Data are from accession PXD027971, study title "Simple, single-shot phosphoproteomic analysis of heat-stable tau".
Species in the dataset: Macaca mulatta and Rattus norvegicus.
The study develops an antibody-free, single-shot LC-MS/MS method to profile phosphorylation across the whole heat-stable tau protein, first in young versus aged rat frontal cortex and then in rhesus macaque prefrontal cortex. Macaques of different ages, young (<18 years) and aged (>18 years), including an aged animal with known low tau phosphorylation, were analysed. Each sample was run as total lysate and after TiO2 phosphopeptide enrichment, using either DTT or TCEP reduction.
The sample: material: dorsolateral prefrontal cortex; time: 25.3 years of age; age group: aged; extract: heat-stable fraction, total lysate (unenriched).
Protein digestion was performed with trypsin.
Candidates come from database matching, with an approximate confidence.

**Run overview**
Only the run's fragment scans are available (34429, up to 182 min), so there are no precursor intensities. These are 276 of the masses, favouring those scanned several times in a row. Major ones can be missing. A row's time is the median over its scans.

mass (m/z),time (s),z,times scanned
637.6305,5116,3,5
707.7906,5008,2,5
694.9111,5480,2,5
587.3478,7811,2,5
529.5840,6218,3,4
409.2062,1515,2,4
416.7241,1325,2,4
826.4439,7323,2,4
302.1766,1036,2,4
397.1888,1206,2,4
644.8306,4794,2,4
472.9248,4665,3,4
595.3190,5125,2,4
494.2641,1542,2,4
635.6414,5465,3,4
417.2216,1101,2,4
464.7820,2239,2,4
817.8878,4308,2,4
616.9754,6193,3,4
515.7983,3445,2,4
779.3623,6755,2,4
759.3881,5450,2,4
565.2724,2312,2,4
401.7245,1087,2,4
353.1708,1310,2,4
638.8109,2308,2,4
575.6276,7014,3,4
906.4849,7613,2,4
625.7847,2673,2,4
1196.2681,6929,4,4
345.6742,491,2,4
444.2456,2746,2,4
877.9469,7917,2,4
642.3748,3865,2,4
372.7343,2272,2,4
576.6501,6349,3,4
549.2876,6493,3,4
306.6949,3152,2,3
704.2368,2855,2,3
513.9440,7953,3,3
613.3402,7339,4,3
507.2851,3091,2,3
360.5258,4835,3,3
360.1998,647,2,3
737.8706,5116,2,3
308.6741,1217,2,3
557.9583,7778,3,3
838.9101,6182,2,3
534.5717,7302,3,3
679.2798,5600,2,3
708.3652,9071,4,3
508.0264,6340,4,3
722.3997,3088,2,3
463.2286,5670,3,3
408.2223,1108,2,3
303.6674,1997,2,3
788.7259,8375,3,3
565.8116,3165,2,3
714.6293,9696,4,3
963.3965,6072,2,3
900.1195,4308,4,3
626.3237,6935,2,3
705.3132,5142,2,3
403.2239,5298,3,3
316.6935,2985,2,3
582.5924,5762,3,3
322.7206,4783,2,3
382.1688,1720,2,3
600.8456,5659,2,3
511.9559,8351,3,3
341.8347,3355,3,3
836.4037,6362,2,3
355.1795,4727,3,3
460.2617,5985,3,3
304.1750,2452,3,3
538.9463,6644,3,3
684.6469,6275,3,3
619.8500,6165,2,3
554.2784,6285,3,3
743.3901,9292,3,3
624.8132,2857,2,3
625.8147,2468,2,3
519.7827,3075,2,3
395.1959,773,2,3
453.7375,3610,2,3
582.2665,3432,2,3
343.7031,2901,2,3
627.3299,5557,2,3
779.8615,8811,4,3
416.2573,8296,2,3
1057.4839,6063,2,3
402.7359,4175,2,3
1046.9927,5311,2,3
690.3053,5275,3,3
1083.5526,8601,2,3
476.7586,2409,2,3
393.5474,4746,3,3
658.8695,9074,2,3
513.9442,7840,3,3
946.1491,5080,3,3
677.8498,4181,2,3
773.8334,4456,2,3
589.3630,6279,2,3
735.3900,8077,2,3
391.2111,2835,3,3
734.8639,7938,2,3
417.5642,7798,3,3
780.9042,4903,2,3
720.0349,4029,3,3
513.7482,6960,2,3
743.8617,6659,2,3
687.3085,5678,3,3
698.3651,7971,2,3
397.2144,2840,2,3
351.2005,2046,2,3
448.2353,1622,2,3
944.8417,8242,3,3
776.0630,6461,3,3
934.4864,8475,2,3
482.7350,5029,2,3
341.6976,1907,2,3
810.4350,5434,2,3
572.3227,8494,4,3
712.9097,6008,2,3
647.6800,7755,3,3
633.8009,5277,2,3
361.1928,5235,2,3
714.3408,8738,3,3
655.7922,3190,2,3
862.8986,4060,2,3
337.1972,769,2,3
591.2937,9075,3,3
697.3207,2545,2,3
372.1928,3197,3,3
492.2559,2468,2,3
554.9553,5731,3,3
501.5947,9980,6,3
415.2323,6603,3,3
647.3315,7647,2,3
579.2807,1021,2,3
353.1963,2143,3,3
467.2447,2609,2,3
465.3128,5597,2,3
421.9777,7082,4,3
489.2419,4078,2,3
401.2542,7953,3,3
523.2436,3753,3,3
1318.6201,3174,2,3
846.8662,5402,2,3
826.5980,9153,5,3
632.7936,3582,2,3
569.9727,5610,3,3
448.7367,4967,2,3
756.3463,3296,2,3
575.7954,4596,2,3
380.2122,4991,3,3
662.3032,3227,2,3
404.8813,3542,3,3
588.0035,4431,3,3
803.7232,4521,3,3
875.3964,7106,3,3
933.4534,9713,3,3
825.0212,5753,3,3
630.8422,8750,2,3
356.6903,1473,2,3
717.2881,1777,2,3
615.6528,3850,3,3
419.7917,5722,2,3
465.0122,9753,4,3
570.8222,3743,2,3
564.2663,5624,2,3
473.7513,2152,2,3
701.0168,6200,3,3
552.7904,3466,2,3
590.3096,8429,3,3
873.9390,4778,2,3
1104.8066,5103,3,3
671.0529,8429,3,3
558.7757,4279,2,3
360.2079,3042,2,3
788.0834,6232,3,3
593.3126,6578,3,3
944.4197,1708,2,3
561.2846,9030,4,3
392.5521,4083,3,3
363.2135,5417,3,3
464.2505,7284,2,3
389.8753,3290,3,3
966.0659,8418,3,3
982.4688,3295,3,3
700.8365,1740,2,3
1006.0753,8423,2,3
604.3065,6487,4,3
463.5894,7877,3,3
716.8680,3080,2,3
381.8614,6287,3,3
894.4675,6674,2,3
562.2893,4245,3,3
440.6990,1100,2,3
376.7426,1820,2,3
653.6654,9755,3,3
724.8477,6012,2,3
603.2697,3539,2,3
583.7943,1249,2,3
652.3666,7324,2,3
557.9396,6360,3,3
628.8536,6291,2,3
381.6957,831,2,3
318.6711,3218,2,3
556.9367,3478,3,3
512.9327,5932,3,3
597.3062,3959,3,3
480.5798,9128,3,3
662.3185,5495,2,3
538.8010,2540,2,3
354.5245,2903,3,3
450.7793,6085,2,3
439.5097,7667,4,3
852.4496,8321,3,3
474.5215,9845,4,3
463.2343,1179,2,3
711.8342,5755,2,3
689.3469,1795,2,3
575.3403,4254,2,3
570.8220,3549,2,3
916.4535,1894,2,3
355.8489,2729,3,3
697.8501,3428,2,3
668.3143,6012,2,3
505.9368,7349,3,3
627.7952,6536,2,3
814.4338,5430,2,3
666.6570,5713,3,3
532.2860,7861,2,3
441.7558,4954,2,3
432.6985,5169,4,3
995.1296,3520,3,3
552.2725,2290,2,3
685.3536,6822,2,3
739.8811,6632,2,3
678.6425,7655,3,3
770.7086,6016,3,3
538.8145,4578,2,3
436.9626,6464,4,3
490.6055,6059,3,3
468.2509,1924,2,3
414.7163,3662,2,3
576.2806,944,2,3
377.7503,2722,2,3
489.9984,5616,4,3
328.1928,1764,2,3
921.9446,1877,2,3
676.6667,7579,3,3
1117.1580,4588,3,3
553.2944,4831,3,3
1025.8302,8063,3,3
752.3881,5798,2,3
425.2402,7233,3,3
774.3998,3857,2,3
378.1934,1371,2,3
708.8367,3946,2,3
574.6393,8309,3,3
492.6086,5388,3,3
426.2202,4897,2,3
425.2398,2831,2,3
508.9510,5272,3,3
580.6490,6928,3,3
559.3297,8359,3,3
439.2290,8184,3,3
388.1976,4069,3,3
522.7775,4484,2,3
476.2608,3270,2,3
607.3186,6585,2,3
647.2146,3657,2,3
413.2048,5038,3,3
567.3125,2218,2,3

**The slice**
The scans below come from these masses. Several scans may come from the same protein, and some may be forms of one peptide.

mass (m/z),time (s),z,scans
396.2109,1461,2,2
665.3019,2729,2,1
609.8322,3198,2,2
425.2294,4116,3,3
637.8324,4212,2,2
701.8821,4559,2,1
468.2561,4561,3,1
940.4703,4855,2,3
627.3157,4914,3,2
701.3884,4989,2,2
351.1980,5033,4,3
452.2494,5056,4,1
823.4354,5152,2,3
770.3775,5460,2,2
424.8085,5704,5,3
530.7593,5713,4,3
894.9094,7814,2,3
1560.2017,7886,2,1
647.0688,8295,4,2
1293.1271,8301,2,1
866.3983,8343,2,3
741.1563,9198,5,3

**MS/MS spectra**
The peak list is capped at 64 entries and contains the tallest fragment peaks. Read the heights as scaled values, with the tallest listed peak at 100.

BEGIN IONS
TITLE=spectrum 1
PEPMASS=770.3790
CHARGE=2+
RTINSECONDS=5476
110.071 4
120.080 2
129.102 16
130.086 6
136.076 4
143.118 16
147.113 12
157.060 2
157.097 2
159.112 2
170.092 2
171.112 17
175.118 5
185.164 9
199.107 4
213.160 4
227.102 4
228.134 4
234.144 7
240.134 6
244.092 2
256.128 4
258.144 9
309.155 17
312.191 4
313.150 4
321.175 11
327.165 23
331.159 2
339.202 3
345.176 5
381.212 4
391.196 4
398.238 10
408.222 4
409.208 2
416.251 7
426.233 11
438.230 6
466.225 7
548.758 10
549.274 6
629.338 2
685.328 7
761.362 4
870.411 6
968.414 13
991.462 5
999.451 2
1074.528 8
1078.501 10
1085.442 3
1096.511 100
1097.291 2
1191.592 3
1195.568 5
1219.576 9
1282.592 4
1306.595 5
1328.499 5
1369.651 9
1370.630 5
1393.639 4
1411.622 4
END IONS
ID: GLSSVPEVAEVESSK, carrying a sodium ion in place of a proton (+21.982 Da) at an undetermined site (0.90)
Protein: Microtubule-associated protein (EGK_04746, G7N8T0)
Identified fragments:
129.102 y1-H2O
130.086 y1-NH3
143.118 a2
147.113 y1
171.112 b2
234.144 y2
240.134 b3-H2O
258.144 b3
321.175 y3
327.165 b4-H2O
345.176 b4
426.233 b5-H2O
548.758 y10++
685.328 y13++
761.362 precursor-H2O++
991.462 b10
999.451 y9
1078.501 y10-H2O
1096.511 y10
1195.568 y11
1219.576 b12
1306.595 b13
1369.651 y13
1393.639 b14

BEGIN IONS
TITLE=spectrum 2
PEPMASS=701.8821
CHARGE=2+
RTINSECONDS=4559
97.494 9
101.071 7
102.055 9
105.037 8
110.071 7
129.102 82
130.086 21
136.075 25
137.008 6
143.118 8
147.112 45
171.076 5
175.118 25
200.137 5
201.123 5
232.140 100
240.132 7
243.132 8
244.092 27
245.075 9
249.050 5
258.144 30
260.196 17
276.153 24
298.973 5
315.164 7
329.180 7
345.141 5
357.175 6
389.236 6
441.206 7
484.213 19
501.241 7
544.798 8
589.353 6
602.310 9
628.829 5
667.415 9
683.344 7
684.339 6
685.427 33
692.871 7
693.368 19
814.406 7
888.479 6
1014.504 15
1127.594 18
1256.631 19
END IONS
ID: KAN[Deamidated]DRLDTVIEK (0.98)
Protein: Microtubule-associated protein (EGK_04746, G7N8T0)
Identified fragments:
102.055 Imm-E
129.102 y1-H2O
130.086 y1-NH3
147.112 y1
200.137 b2
258.144 y2-H2O
276.153 y2
315.164 b3
389.236 y3
544.798 y9++
589.353 y5
602.310 y10++
628.829 b11++
692.871 precursor-H2O++
693.368 precursor-NH3++
814.406 b7
1014.504 b9
1127.594 b10
1256.631 b11

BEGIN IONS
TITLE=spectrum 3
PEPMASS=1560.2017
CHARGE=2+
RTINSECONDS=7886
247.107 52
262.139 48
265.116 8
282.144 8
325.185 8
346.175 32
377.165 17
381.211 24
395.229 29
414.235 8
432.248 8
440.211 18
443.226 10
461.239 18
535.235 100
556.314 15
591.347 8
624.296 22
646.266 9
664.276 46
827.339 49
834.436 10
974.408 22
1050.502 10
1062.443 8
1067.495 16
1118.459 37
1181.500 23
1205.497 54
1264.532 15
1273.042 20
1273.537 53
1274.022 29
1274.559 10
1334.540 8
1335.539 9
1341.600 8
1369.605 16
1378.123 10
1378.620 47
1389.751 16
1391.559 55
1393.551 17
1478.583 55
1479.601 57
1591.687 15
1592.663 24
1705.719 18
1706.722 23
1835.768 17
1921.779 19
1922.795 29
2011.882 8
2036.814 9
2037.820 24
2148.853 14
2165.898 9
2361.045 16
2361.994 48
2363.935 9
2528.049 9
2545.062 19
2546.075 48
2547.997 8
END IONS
ID: YTVPLPSPVQDSEN[Deamidated]LSGESGSFYEGTDDK (0.55); YTVPLPSPVQ[Deamidated]DSENLSGESGSFYEGTDDK (0.25); none of these (0.20)
The site of the modification is ambiguous.
Protein: Microtubule-associated protein (EGK_04746, G7N8T0), if the peptide is right
Identified fragments (top candidate):
247.107 b2-H2O
262.139 y2
265.116 b2
282.144 internal PSP
325.185 internal PVQ
346.175 b3-H2O
377.165 y3
381.211 internal PSPV
395.229 internal PLPS
440.211 internal PVQD
443.226 b4-H2O
461.239 b4
535.235 y5
556.314 b5-H2O
591.347 internal PLPSPV
624.296 internal PSPVQD
646.266 y6-H2O
664.276 y6
827.339 y7
974.408 y8
1118.459 y10
1181.500 y22++
1205.497 y11
1264.532 y24-H2O++
1273.537 y24++
1334.540 y12
1335.539 y12 isotope
1369.605 y26-H2O++
1378.620 y26++
1391.559 y13
1478.583 y14
1591.687 y15
1706.722 y16
1835.768 y17
1922.795 y18
2037.820 y19
2148.853 y20-NH3
2165.898 y20
2361.994 y22
2528.049 y24-H2O
2546.075 y24

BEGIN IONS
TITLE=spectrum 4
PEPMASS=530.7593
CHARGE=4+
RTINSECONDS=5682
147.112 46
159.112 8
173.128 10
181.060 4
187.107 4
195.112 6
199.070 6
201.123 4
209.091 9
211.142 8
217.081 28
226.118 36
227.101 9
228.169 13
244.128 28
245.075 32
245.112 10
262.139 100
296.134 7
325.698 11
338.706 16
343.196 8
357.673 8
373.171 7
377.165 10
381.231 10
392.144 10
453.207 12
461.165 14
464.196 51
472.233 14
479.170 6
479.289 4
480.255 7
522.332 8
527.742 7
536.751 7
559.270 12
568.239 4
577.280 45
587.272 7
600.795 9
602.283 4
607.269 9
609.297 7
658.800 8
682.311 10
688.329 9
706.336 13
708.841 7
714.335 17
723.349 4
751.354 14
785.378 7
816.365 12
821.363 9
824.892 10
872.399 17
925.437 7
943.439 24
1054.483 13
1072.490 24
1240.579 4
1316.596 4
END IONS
ID: VKDEFSVDKEASAHISDDK (0.99)
Protein: Microtubule-associated protein (EGK_04746, G7N8T0)
Identified fragments:
147.112 y1
159.112 internal SV-CO
173.128 internal IS-CO
187.107 internal SV
201.123 internal IS
211.142 b2-NH3
217.081 internal DE-CO
228.169 b2
244.128 y2-H2O
245.075 internal DE
245.112 y2-NH3
262.139 y2
296.134 internal SAH
343.196 b3
357.673 y6++
373.171 internal KDE
377.165 y3
392.144 internal DEF
453.207 internal HISD
464.196 y4
472.233 b4
527.742 y10-H2O++
536.751 y10++
559.270 y5-H2O
577.280 y5
600.795 y11++
602.283 b5-NH3
688.329 b6-H2O
706.336 b6
714.335 y6
751.354 y14++
785.378 y7
816.365 y15-NH3++
824.892 y15++
872.399 y8
925.437 y9-H2O
943.439 y9
1054.483 y10-H2O
1072.490 y10

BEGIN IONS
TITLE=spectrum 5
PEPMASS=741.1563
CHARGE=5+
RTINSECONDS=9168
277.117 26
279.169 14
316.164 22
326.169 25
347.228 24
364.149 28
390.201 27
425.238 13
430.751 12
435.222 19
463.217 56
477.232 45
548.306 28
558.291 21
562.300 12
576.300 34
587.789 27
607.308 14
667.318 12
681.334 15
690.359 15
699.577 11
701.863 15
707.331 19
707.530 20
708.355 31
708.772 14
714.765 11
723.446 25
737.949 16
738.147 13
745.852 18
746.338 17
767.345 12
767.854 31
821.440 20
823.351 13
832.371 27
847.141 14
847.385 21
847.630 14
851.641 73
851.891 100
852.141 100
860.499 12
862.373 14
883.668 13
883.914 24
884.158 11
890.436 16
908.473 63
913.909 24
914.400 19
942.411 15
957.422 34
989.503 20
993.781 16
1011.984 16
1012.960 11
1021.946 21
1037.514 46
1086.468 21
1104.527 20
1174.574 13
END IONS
ID: VAKPDLVHQEAVDKEESYESSGEHESLTMESLK (0.99)
Protein: Microtubule-associated protein (EGK_04746, G7N8T0)
Identified fragments:
326.169 internal PDL
347.228 y3
425.238 internal PDLV
430.751 b8++
562.300 internal PDLVH
587.789 y10++
607.308 y5
690.359 y6-H2O
701.863 b13++
708.355 y6
723.446 b7
767.345 y20+++
767.854 y14++
821.440 y7
832.371 y15++
860.499 b8
862.373 y23+++
908.473 y8
913.909 y16++
957.422 y17++
993.781 y26+++
1021.946 y18++
1037.514 y9
1086.468 y19++
1174.574 y10

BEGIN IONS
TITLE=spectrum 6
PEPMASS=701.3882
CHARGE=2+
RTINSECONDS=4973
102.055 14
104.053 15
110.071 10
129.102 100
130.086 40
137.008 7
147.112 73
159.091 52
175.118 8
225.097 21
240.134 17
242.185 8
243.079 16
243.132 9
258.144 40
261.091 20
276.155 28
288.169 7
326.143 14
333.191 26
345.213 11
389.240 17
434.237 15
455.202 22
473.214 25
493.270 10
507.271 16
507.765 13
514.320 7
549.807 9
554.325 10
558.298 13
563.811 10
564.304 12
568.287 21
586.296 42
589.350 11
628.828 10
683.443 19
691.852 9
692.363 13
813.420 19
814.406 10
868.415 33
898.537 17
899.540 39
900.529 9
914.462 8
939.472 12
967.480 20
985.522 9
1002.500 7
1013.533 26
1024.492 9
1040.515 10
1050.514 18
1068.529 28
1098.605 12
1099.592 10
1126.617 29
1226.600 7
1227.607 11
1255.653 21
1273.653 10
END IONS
Against scan 2, the neutral mass is about 0.99 Da lighter. The peaks in common include scan 2's y1, y2, y3 and y5. Moved by the same mass: that scan's b7 to 813.420, b9 to 1013.533, b10 to 1126.617, b11 to 1255.653.
ID: KANDRLDTVIEK (0.99)
Protein: Microtubule-associated protein (EGK_04746, G7N8T0)
Identified fragments:
102.055 Imm-E
129.102 y1-H2O
130.086 y1-NH3
147.112 y1
258.144 y2-H2O
276.155 y2
389.240 y3
507.271 b9++
563.811 b10++
568.287 b5-NH3
589.350 y5
628.828 y11-NH3++
813.420 b7
914.462 b8
1013.533 b9
1126.617 b10
1255.653 b11
1273.653 y11

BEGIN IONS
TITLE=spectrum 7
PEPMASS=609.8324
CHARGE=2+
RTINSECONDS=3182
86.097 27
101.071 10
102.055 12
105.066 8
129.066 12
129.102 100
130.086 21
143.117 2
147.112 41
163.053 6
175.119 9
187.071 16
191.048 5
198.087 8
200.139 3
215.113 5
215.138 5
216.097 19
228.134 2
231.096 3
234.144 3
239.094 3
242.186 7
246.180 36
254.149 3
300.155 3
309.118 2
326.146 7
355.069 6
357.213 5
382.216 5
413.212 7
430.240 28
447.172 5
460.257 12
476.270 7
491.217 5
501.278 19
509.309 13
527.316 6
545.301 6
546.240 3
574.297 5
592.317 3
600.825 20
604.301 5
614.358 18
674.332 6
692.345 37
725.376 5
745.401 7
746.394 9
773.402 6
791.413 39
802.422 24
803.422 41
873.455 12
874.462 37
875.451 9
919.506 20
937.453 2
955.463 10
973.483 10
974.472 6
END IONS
ID: EGIKVSETEVK (0.99)
Protein: Microtubule-associated protein (EGK_04746, G7N8T0)
Identified fragments:
86.097 Imm-L/I
102.055 a1
129.102 y1-H2O
130.086 y1-NH3
147.112 y1
187.071 b2
231.096 internal ET
242.186 internal IK
246.180 y2
300.155 b3
357.213 y3-H2O
447.172 internal SETE
460.257 y8++
476.270 y4
509.309 b5-H2O
527.316 b5
600.825 precursor-H2O++
674.332 y6-H2O
692.345 y6
725.376 b7-H2O
773.402 y7-H2O
791.413 y7
919.506 y8
955.463 b9-H2O
973.483 b9

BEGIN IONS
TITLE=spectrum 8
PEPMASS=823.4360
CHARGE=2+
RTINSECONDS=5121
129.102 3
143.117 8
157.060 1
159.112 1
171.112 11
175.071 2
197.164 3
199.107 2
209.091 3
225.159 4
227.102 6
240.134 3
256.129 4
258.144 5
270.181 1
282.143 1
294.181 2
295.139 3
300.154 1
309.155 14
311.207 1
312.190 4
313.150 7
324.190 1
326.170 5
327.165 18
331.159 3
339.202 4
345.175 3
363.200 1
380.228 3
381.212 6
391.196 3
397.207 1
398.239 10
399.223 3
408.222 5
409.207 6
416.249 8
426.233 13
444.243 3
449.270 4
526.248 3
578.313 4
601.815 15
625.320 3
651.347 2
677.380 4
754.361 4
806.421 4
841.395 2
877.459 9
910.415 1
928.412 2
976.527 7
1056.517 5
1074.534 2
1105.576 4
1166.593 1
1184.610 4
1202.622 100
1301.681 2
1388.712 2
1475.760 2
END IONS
Against scan 1, this peptide measures about 106.11 Da heavier. The peaks in common include scan 1's b2, b3 and b4. Shifted by that mass, divided by the ion's charge: that scan's y9 to 1105.576 (y10 here), y10 to 1202.622 (y11 here), y10++ to 601.815 (y11++ here), y11 to 1301.681 (y12 here), y13 to 1475.760 (y14 here).
ID: GLSSVPEVAEVESSKK (0.99)
Protein: Microtubule-associated protein (EGK_04746, G7N8T0)
Identified fragments:
129.102 y1-H2O
143.117 a2
157.060 internal SS-H2O
171.112 b2
175.071 internal SS
199.107 internal PE-CO
209.091 internal PE-H2O
227.102 internal PE
240.134 b3-H2O
258.144 b3
282.143 internal EVA-H2O
300.154 internal EVA
326.170 internal VPE
327.165 b4-H2O
345.175 b4
397.207 internal PEVA
399.223 internal VAEV
416.249 a5
426.233 b5-H2O
444.243 b5
449.270 y4
526.248 internal PEVAE
578.313 y5
601.815 y11++
625.320 internal PEVAEV
651.347 y12++
677.380 y6
806.421 y7
877.459 y8
976.527 y9
1105.576 y10
1184.610 y11-H2O
1202.622 y11
1301.681 y12
1388.712 y13
1475.760 y14

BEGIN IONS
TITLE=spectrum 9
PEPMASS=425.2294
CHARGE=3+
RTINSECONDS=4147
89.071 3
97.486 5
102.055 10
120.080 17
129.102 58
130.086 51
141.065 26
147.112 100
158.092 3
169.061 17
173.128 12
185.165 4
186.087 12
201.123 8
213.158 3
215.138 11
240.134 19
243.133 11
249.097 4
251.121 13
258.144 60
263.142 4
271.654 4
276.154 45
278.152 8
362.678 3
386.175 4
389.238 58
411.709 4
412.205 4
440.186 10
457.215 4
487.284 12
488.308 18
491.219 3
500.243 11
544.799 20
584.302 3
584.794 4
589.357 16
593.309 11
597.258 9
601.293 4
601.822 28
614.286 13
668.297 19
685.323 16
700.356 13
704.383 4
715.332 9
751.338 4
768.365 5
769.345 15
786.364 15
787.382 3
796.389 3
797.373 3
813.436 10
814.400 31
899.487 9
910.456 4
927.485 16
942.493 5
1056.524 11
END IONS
Compared with scan 6, this peptide measures about 128.10 Da lighter. Shared peaks include scan 6's y1, y2, y3 and y5. Shifted by that mass: scan 6's b7 to 685.323 (b6 here), b8 to 786.364 (b7 here).
ID: ANDRLDTVIEK (0.99)
Protein: Microtubule-associated protein (EGK_04746, G7N8T0)
Identified fragments:
102.055 Imm-E
129.102 y1-H2O
130.086 y1-NH3
147.112 y1
158.092 a2
169.061 b2-NH3
173.128 internal TV-CO
185.165 internal VI-CO
186.087 b2
201.123 internal TV
213.158 internal VI
215.138 internal IE-CO
243.133 internal IE
258.144 y2-H2O
276.154 y2
386.175 internal NDR
389.238 y3
440.186 b4-NH3
457.215 b4
487.284 y8++
488.308 y4
500.243 internal DRLD
544.799 y9++
589.357 y5
593.309 y10-NH3++
601.822 y10++
668.297 b6-NH3
685.323 b6
704.383 y6
768.365 b7-H2O
769.345 b7-NH3
786.364 b7

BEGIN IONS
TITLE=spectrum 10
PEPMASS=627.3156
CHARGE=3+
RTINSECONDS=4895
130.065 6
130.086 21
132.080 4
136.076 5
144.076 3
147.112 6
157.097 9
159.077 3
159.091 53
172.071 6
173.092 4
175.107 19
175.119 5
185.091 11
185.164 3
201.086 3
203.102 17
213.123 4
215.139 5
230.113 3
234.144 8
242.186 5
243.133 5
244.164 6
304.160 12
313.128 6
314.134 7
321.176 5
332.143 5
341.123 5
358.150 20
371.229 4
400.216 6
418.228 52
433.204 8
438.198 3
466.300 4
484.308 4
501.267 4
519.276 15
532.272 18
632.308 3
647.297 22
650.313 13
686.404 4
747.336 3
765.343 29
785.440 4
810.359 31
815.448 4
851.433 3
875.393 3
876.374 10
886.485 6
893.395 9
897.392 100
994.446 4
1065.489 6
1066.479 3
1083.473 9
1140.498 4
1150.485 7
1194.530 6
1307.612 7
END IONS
ID: TTELKLEATQDMTPSSK (0.99)
Protein: Microtubule-associated protein (EGK_04746, G7N8T0)
Identified fragments:
130.086 y1-NH3
147.112 y1
173.092 internal AT
175.107 a2
185.091 b2-H2O
201.086 internal EA
203.102 b2
215.139 internal EL-CO
230.113 internal TQ
234.144 y2
242.186 internal LK
243.133 internal EL
314.134 b3-H2O
321.176 y3
332.143 b3
371.229 internal ELK
400.216 y4-H2O
418.228 y4
438.198 y8-H2O++
484.308 internal ELKL
501.267 y5-H2O
519.276 y5
632.308 y6-H2O
650.313 y6
686.404 b6
747.336 y7-H2O
765.343 y7
815.448 b7
875.393 y8-H2O
876.374 y8-NH3
886.485 b8
893.395 y8
994.446 y9
1065.489 y10
1194.530 y11
1307.612 y12

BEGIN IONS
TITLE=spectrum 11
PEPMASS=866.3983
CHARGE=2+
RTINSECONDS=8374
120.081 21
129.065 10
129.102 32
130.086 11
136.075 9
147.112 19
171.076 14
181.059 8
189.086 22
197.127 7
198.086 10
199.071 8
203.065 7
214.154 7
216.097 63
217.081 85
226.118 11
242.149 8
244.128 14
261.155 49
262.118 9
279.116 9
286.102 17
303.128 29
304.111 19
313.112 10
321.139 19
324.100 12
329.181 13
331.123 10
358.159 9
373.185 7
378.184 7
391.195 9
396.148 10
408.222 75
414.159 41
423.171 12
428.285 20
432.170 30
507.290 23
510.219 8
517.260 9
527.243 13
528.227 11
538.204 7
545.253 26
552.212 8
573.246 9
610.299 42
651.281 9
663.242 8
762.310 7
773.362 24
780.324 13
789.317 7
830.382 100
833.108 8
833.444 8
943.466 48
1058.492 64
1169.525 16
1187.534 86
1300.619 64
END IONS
ID: TDSQLEDLGYCVFNK (0.99)
Protein: Microtubule-associated protein (EGK_04746, G7N8T0)
Identified fragments:
120.081 Imm-F
129.102 y1-H2O
130.086 y1-NH3
136.075 Imm-Y
147.112 y1
189.086 a2
198.086 internal SQ-H2O
199.071 b2-H2O
203.065 internal DS
214.154 internal QL-CO
216.097 internal SQ
217.081 b2
242.149 internal QL
244.128 y2-NH3
261.155 y2
262.118 internal FN
286.102 b3-H2O
304.111 b3
313.112 internal DSQ-H2O
324.100 internal GYC
329.181 internal SQL
331.123 internal DSQ
358.159 internal LED
391.195 y3-NH3
408.222 y3
414.159 b4-H2O
432.170 b4
507.290 y4
517.260 a5
527.243 b5-H2O
528.227 b5-NH3
545.253 b5
610.299 y5
773.362 y6
789.317 b7
830.382 y7
943.466 y8
1058.492 y9
1169.525 y10-H2O
1187.534 y10
1300.619 y11

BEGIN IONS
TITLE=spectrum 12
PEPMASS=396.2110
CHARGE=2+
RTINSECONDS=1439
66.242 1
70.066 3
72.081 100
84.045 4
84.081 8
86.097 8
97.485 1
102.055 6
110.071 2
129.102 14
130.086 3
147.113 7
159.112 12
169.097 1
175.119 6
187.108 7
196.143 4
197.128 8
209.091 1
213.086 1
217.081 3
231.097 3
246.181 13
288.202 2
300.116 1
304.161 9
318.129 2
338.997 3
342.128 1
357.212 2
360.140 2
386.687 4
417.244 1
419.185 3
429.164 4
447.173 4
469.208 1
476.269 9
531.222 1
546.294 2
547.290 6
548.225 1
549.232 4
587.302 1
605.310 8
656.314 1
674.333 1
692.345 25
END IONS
Relative to scan 7, the neutral mass is about 427.24 Da lighter. Recurring here: that scan's y1, y2, y4 and y6.
ID: VSETEVK (0.99)
Protein: Microtubule-associated protein (EGK_04746, G7N8T0)
Identified fragments:
72.081 Imm-V
84.045 Imm-E-H2O
84.081 Imm-K-NH3
102.055 Imm-E
129.102 y1-H2O
130.086 y1-NH3
147.113 y1
159.112 a2
169.097 b2-H2O
187.108 b2
213.086 internal ET-H2O
217.081 internal SE
231.097 internal ET
246.181 y2
300.116 internal SET-H2O
318.129 internal SET
342.128 internal ETE-H2O
357.212 y3-H2O
360.140 internal ETE
447.173 internal SETE
476.269 y4
587.302 y5-H2O
605.310 y5
674.333 y6-H2O
692.345 y6

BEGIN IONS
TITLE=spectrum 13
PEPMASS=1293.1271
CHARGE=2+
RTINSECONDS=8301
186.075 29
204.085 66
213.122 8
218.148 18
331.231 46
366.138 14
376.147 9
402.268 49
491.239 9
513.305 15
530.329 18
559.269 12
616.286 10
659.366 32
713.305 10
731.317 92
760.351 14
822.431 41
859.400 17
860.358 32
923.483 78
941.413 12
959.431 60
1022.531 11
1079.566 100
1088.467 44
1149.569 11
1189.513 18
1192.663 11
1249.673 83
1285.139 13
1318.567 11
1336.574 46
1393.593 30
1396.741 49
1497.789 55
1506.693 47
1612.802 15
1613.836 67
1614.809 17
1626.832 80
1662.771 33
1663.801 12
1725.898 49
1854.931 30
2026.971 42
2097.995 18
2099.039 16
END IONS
ID: KTEEAGDEVETFGLGVTYEQALAK (0.90)
Protein: Microtubule-associated protein (EGK_04746, G7N8T0)
Identified fragments:
213.122 b2-NH3
218.148 y2
331.231 y3
402.268 y4
513.305 y5-NH3
530.329 y5
559.269 b5
616.286 b6
659.366 y6
713.305 b7-H2O
731.317 b7
822.431 y7
860.358 b8
923.483 y8
941.413 b9-H2O
959.431 b9
1022.531 y9
1079.566 y10
1088.467 b10
1189.513 b11
1192.663 y11
1249.673 y12
1318.567 b12-H2O
1336.574 b12
1393.593 b13
1396.741 y13
1497.789 y14
1506.693 b14
1626.832 y15
1662.771 b16
1725.898 y16
1854.931 y17
2026.971 y19
2097.995 y20

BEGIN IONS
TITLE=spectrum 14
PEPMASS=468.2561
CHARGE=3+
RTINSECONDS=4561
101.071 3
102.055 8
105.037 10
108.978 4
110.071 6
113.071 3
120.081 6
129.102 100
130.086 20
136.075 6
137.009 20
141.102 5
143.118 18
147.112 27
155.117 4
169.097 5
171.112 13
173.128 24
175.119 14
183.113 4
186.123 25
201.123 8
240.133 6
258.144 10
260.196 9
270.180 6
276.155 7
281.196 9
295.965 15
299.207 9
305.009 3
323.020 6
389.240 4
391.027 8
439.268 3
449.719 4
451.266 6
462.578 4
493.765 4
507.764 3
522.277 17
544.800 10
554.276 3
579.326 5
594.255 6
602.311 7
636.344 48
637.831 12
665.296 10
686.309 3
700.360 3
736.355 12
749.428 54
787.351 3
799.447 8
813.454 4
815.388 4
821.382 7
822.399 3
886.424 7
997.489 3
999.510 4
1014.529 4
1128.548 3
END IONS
The same neutral mass as scan 2, at another charge and at about the same time. The peaks in common include scan 2's y1, y2, y3, y9++ and y10++.
ID: KAN[Deamidated]DRLDTVIEK (0.98)
Protein: Microtubule-associated protein (EGK_04746, G7N8T0)
Identified fragments:
102.055 Imm-E
129.102 y1-H2O
130.086 y1-NH3
147.112 y1
183.113 b2-NH3
258.144 y2-H2O
276.155 y2
389.240 y3
449.719 b8-NH3++
462.578 precursor-NH3+++
507.764 b9++
544.800 y9++
602.311 y10++
637.831 y11++
799.447 y7-H2O
997.489 b9-NH3
1014.529 b9

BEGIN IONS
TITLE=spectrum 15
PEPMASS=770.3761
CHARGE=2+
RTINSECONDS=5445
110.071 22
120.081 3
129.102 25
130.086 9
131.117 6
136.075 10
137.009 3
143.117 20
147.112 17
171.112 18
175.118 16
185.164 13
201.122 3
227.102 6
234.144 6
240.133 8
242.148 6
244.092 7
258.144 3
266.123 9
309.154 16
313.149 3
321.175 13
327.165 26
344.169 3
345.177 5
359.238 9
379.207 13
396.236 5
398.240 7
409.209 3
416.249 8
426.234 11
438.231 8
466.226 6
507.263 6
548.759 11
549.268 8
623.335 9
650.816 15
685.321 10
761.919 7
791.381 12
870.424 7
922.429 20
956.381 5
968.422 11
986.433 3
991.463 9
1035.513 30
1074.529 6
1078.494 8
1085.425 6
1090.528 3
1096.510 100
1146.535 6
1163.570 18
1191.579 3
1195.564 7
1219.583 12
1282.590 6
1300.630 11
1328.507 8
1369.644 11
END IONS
The same precursor as scan 1. A modification may sit on another residue here, which would move the fragments between the two sites. Shared peaks include scan 1's y1, y2, y3, y10, y10++, y11, y13 and y13++.
ID: GLSSVPEVAEVESSK + a sodium ion in place of a proton (+21.982 Da) (site open) (0.90)
Protein: Microtubule-associated protein (EGK_04746, G7N8T0)
Identified fragments:
129.102 y1-H2O
130.086 y1-NH3
143.117 a2
147.112 y1
171.112 b2
201.122 internal LS
227.102 internal PE
234.144 y2
240.133 b3-H2O
258.144 b3
321.175 y3
327.165 b4-H2O
345.177 b4
426.234 b5-H2O
548.759 y10++
685.321 y13++
870.424 y8
991.463 b10
1078.494 y10-H2O
1090.528 b11
1096.510 y10
1191.579 a12
1195.564 y11
1219.583 b12
1282.590 y12
1369.644 y13

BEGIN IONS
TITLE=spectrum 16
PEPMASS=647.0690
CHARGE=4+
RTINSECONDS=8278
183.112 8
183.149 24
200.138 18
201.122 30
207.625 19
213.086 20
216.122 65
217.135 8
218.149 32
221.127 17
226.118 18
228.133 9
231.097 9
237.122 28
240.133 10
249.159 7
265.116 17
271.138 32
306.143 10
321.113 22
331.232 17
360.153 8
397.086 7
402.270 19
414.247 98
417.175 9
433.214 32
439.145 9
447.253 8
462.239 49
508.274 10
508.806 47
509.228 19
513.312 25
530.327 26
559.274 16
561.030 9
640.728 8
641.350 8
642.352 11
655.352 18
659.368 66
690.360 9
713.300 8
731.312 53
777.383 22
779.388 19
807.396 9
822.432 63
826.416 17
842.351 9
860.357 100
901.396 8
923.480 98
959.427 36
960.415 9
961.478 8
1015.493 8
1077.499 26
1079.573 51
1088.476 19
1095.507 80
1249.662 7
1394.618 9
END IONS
The same neutral mass as scan 13, in a different charge state and at about the same time. The peaks in common include scan 13's y3, y4, y5, y6, y7, y8, y10 and y12.
ID: KTEEAGDEVETFGLGVTYEQALAK (0.99)
Protein: Microtubule-associated protein (EGK_04746, G7N8T0)
Identified fragments:
200.138 y2-H2O
201.122 y2-NH3
213.086 internal TE-H2O
218.149 y2
228.133 internal GLG
231.097 internal TE
237.122 internal TY-CO
265.116 internal TY
271.138 b5-H2O++
306.143 internal TFG
331.232 y3
402.270 y4
462.239 y8++
530.327 y5
559.274 b5
641.350 y6-H2O
642.352 y6-NH3
659.368 y6
690.360 y13-NH3++
713.300 b7-H2O
731.312 b7
822.432 y7
842.351 b8-H2O
860.357 b8
923.480 y8
959.427 b9
1079.573 y10
1088.476 b10
1249.662 y12

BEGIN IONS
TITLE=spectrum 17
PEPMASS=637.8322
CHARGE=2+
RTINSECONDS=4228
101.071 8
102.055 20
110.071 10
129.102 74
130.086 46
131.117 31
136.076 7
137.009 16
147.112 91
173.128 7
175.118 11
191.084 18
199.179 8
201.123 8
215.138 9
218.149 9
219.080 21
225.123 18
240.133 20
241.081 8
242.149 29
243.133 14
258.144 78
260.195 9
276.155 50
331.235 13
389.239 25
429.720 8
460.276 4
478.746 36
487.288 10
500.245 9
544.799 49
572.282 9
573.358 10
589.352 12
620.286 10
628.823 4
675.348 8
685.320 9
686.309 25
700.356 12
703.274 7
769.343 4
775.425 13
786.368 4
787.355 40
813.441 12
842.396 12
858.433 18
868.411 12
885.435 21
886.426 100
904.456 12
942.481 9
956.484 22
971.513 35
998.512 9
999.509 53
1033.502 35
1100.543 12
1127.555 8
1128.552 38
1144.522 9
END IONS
Relative to scan 9, this peptide measures about 0.98 Da heavier. Recurring here: scan 9's y1, y2, y3, y5, y8++ and y9++. Shifted by that mass: scan 9's b6 to 686.309, b7 to 787.355.
ID: AN[Deamidated]DRLDTVIEK (0.98)
Protein: Microtubule-associated protein (EGK_04746, G7N8T0)
Identified fragments:
102.055 Imm-E
129.102 y1-H2O
130.086 y1-NH3
147.112 y1
173.128 internal TV-CO
201.123 internal TV
215.138 internal IE-CO
225.123 internal IE-H2O
243.133 internal IE
258.144 y2-H2O
276.155 y2
389.239 y3
487.288 y8++
500.245 internal N[Deamidated]DRL
544.799 y9++
589.352 y5
628.823 precursor-H2O++
686.309 b6
769.343 b7-H2O
787.355 b7
858.433 a8
868.411 b8-H2O
886.426 b8
971.513 a9
999.509 b9
1128.552 b10

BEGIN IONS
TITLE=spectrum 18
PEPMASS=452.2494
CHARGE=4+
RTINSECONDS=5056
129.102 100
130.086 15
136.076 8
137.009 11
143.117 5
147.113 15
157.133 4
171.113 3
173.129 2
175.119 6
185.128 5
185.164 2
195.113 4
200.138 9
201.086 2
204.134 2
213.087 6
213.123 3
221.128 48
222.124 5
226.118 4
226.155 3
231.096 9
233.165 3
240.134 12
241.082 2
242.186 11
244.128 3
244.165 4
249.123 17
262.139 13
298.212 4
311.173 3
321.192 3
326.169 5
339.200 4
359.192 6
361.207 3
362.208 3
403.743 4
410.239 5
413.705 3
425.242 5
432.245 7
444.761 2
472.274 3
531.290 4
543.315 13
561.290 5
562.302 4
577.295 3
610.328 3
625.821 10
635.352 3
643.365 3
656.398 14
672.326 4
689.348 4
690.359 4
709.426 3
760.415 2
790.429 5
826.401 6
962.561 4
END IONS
ID: EKVAKPDLVHQEAVDK (0.99)
Protein: Microtubule-associated protein (EGK_04746, G7N8T0)
Identified fragments:
129.102 y1-H2O
130.086 y1-NH3
147.113 y1
240.134 b2-H2O
244.128 y2-H2O
262.139 y2
326.169 internal PDL
339.200 b3-H2O
361.207 y3
410.239 b4-H2O
413.705 y7++
432.245 y4
561.290 y5
577.295 y10++
625.821 y11++
689.348 y6
690.359 internal PDLVHQ
826.401 y7
962.561 b9-H2O

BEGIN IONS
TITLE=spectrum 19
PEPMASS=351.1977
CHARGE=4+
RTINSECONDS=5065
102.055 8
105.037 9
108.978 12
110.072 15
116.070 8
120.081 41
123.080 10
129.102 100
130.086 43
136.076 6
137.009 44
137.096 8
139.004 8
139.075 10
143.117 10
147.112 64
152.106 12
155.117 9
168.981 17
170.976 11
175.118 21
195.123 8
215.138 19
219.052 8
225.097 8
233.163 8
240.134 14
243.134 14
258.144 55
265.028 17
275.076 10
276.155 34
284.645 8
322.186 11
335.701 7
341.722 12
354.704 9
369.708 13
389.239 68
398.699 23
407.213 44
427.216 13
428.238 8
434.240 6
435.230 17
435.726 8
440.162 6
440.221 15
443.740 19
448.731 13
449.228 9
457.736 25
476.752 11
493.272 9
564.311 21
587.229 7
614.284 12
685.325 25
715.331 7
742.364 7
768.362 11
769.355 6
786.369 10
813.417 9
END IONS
The same neutral mass as scan 6, at another charge, but 2 min later. Recurring here: scan 6's b7, y1, y2 and y3.
ID: KANDRLDTVIEK (0.90)
Protein: Microtubule-associated protein (EGK_04746, G7N8T0)
Identified fragments:
102.055 Imm-E
129.102 y1-H2O
130.086 y1-NH3
147.112 y1
195.123 y3++
258.144 y2-H2O
276.155 y2
284.645 b5-NH3++
389.239 y3
398.699 b7-NH3++
407.213 b7++
448.731 b8-H2O++
449.228 b8-NH3++
457.736 b8++
813.417 b7

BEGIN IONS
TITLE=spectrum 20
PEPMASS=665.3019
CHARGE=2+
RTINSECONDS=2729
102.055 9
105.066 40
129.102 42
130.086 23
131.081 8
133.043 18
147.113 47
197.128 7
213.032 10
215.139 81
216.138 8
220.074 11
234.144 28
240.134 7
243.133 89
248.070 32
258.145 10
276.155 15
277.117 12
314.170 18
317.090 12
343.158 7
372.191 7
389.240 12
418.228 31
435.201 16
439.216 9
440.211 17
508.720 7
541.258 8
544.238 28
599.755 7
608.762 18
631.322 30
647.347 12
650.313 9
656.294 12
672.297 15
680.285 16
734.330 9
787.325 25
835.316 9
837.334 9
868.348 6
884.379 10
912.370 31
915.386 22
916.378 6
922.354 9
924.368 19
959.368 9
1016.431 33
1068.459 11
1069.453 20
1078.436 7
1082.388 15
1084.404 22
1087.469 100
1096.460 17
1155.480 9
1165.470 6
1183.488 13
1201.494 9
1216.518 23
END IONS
Against scan 10, the neutral mass is about 550.34 Da lighter. Shared peaks include that scan's y1, y2, y4 and y6.
ID: LEATQDMTPSSK plus a sodium ion in place of a proton (+21.982 Da), site not determined (0.90)
Protein: Microtubule-associated protein (EGK_04746, G7N8T0)
Identified fragments:
102.055 Imm-E
129.102 y1-H2O
130.086 y1-NH3
147.113 y1
215.139 a2
234.144 y2
243.133 b2
314.170 b3
418.228 y4
508.720 y9++
544.238 y10++
599.755 y11-H2O++
608.762 y11++
650.313 y6
656.294 precursor-H2O++
680.285 b6
787.325 y7
884.379 a8
912.370 b8
915.386 y8
1016.431 y9
1068.459 a10
1069.453 y10-H2O
1087.469 y10
1096.460 b10
1165.470 b11-H2O
1183.488 b11
1216.518 y11

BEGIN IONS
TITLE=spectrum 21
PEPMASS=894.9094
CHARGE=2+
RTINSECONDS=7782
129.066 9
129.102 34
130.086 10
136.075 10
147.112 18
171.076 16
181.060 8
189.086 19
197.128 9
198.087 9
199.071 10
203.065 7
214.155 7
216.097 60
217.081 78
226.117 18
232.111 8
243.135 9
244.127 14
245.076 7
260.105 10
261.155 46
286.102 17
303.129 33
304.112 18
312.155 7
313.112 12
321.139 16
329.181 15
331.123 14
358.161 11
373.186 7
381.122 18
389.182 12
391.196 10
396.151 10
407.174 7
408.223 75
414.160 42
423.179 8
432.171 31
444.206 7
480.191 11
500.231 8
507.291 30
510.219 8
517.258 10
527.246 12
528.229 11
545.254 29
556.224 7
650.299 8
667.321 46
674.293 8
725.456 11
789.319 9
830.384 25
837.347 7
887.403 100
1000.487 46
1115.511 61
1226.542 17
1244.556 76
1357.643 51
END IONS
Against scan 11, this peptide measures about 57.02 Da heavier. Recurring here: that scan's b3, b4, b5, b7, y1, y2, y3 and y4. Moved by the same mass: that scan's y5 to 667.321, y6 to 830.384, y7 to 887.403, y8 to 1000.487, y9 to 1115.511.
ID: TDSQLEDLGYC[Carbamidomethyl]VFNK (0.99)
Protein: Microtubule-associated protein (EGK_04746, G7N8T0)
Identified fragments:
129.102 y1-H2O
130.086 y1-NH3
136.075 Imm-Y
147.112 y1
189.086 a2
198.087 internal SQ-H2O
199.071 b2-H2O
203.065 internal DS
216.097 internal SQ
217.081 b2
232.111 internal C[Carbamidomethyl]V-CO
243.135 internal LE
244.127 y2-NH3
245.076 internal ED
260.105 internal C[Carbamidomethyl]V
261.155 y2
286.102 b3-H2O
304.112 b3
313.112 internal DSQ-H2O
329.181 internal SQL
331.123 internal DSQ
358.161 internal LED
381.122 internal GYC[Carbamidomethyl]
391.196 y3-NH3
407.174 internal C[Carbamidomethyl]VF
408.223 y3
414.160 b4-H2O
432.171 b4
444.206 y7++
480.191 internal GYC[Carbamidomethyl]V
507.291 y4
517.258 a5
527.246 b5-H2O
528.229 b5-NH3
545.254 b5
650.299 y5-NH3
667.321 y5
674.293 b6
789.319 b7
830.384 y6
887.403 y7
1000.487 y8
1115.511 y9
1226.542 y10-H2O
1244.556 y10
1357.643 y11

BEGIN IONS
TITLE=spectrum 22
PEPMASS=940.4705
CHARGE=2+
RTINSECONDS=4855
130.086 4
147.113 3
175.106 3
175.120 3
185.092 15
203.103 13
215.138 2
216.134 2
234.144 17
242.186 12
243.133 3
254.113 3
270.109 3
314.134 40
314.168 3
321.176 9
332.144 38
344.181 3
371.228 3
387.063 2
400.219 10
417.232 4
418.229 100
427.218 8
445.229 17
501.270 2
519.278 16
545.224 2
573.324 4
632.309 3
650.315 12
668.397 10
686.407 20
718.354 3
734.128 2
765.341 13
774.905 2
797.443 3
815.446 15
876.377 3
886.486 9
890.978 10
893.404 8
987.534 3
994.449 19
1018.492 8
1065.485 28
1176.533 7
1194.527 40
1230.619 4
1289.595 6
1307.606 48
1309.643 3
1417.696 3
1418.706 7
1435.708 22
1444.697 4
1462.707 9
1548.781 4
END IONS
The same neutral mass as scan 10, at another charge. Recurring here: that scan's y5, y6, y7, y8, y9, y10, y11 and y12.
ID: TTELKLEATQDMTPSSK (0.99)
Protein: Microtubule-associated protein (EGK_04746, G7N8T0)
Identified fragments:
130.086 y1-NH3
147.113 y1
175.106 a2
185.092 b2-H2O
203.103 b2
215.138 internal EL-CO
216.134 y2-H2O
234.144 y2
242.186 internal LK
243.133 internal EL
314.134 b3-H2O
314.168 internal LEA
321.176 y3
332.144 b3
344.181 internal TEL
371.228 internal ELK
400.219 y4-H2O
417.232 a4
418.229 y4
427.218 b4-H2O
445.229 b4
501.270 y5-H2O
519.278 y5
573.324 b5
632.309 y6-H2O
650.315 y6
668.397 b6-H2O
686.407 b6
718.354 y13++
765.341 y7
774.905 y14++
797.443 b7-H2O
815.446 b7
876.377 y8-NH3
886.486 b8
893.404 y8
987.534 b9
994.449 y9
1065.485 y10
1194.527 y11
1230.619 b11
1289.595 y12-H2O
1307.606 y12
1417.696 y13-H2O
1435.708 y13
1444.697 b13-H2O
1462.707 b13
1548.781 y14

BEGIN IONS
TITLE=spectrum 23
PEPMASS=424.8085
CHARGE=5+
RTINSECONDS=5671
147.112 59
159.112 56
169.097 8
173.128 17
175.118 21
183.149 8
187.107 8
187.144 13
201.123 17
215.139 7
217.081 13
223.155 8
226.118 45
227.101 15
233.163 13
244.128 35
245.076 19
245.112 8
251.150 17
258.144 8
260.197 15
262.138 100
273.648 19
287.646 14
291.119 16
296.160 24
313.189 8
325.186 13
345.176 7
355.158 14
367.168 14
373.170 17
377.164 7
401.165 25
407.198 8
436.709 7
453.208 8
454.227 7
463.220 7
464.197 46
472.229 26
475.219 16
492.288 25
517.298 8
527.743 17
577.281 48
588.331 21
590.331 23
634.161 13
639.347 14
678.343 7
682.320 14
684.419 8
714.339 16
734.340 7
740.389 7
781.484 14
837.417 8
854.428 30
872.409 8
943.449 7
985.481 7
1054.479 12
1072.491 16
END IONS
The same neutral mass as scan 4, at another charge and at about the same time. Recurring here: scan 4's y2, y3, y4, y5, y6, y8, y9 and y10.
ID: VKDEFSVDKEASAHISDDK (0.99)
Protein: Microtubule-associated protein (EGK_04746, G7N8T0)
Identified fragments:
147.112 y1
244.128 y2-H2O
245.112 y2-NH3
262.138 y2
325.186 b3-H2O
355.158 internal KDE-H2O
367.168 internal ASAH
373.170 internal KDE
377.164 y3
436.709 y8++
453.208 internal HISD
454.227 b4-H2O
463.220 y9-H2O++
464.197 y4
472.229 y9++
527.743 y10-H2O++
577.281 y5
714.339 y6
872.409 y8
943.449 y9
1054.479 y10-H2O
1072.491 y10

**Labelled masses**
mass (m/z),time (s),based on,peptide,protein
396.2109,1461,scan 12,VSETEVK,Microtubule-associated protein (G7N8T0)
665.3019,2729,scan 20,LEATQDMTPSSK + a sodium ion in place of a proton (+21.982 Da) (site open),Microtubule-associated protein (G7N8T0)
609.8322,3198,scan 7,EGIKVSETEVK,Microtubule-associated protein (G7N8T0)
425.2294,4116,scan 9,ANDRLDTVIEK,Microtubule-associated protein (G7N8T0)
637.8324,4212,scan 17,AN[Deamidated]DRLDTVIEK,Microtubule-associated protein (G7N8T0)
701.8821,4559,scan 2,KAN[Deamidated]DRLDTVIEK,Microtubule-associated protein (G7N8T0)
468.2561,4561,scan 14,KAN[Deamidated]DRLDTVIEK,Microtubule-associated protein (G7N8T0)
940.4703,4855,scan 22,TTELKLEATQDMTPSSK,Microtubule-associated protein (G7N8T0)
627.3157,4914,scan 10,TTELKLEATQDMTPSSK,Microtubule-associated protein (G7N8T0)
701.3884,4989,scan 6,KANDRLDTVIEK,Microtubule-associated protein (G7N8T0)
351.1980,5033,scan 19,KANDRLDTVIEK,Microtubule-associated protein (G7N8T0)
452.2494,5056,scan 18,EKVAKPDLVHQEAVDK,Microtubule-associated protein (G7N8T0)
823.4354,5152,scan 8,GLSSVPEVAEVESSKK,Microtubule-associated protein (G7N8T0)
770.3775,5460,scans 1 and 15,"GLSSVPEVAEVESSK, carrying a sodium ion in place of a proton (+21.982 Da) at an undetermined site",Microtubule-associated protein (G7N8T0)
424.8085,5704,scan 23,VKDEFSVDKEASAHISDDK,Microtubule-associated protein (G7N8T0)
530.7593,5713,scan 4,VKDEFSVDKEASAHISDDK,Microtubule-associated protein (G7N8T0)
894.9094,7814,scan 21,TDSQLEDLGYC[Carbamidomethyl]VFNK,Microtubule-associated protein (G7N8T0)
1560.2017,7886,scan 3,YTVPLPSPVQDSEN[Deamidated]LSGESGSFYEGTDDK (uncertain),"Microtubule-associated protein (G7N8T0), if the peptide is right"
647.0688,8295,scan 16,KTEEAGDEVETFGLGVTYEQALAK,Microtubule-associated protein (G7N8T0)
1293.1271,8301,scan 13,KTEEAGDEVETFGLGVTYEQALAK,Microtubule-associated protein (G7N8T0)
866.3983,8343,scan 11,TDSQLEDLGYCVFNK,Microtubule-associated protein (G7N8T0)
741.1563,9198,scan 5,VAKPDLVHQEAVDKEESYESSGEHESLTMESLK,Microtubule-associated protein (G7N8T0)

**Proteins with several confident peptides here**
- Scans 1, 2, 4, 5, 6, 7, 8, 9, 10, 11, 12, 13, 14, 15, 16, 17, 18, 19, 20, 21, 22 and 23: 13 peptides of Microtubule-associated protein (EGK_04746, G7N8T0). These scans cover residues 860-874, 925-943, 955-966, 979-1002, 1018-1033, 1067-1083 and 1101-1146 of its 1827 residues. Scan 3 may belong here too.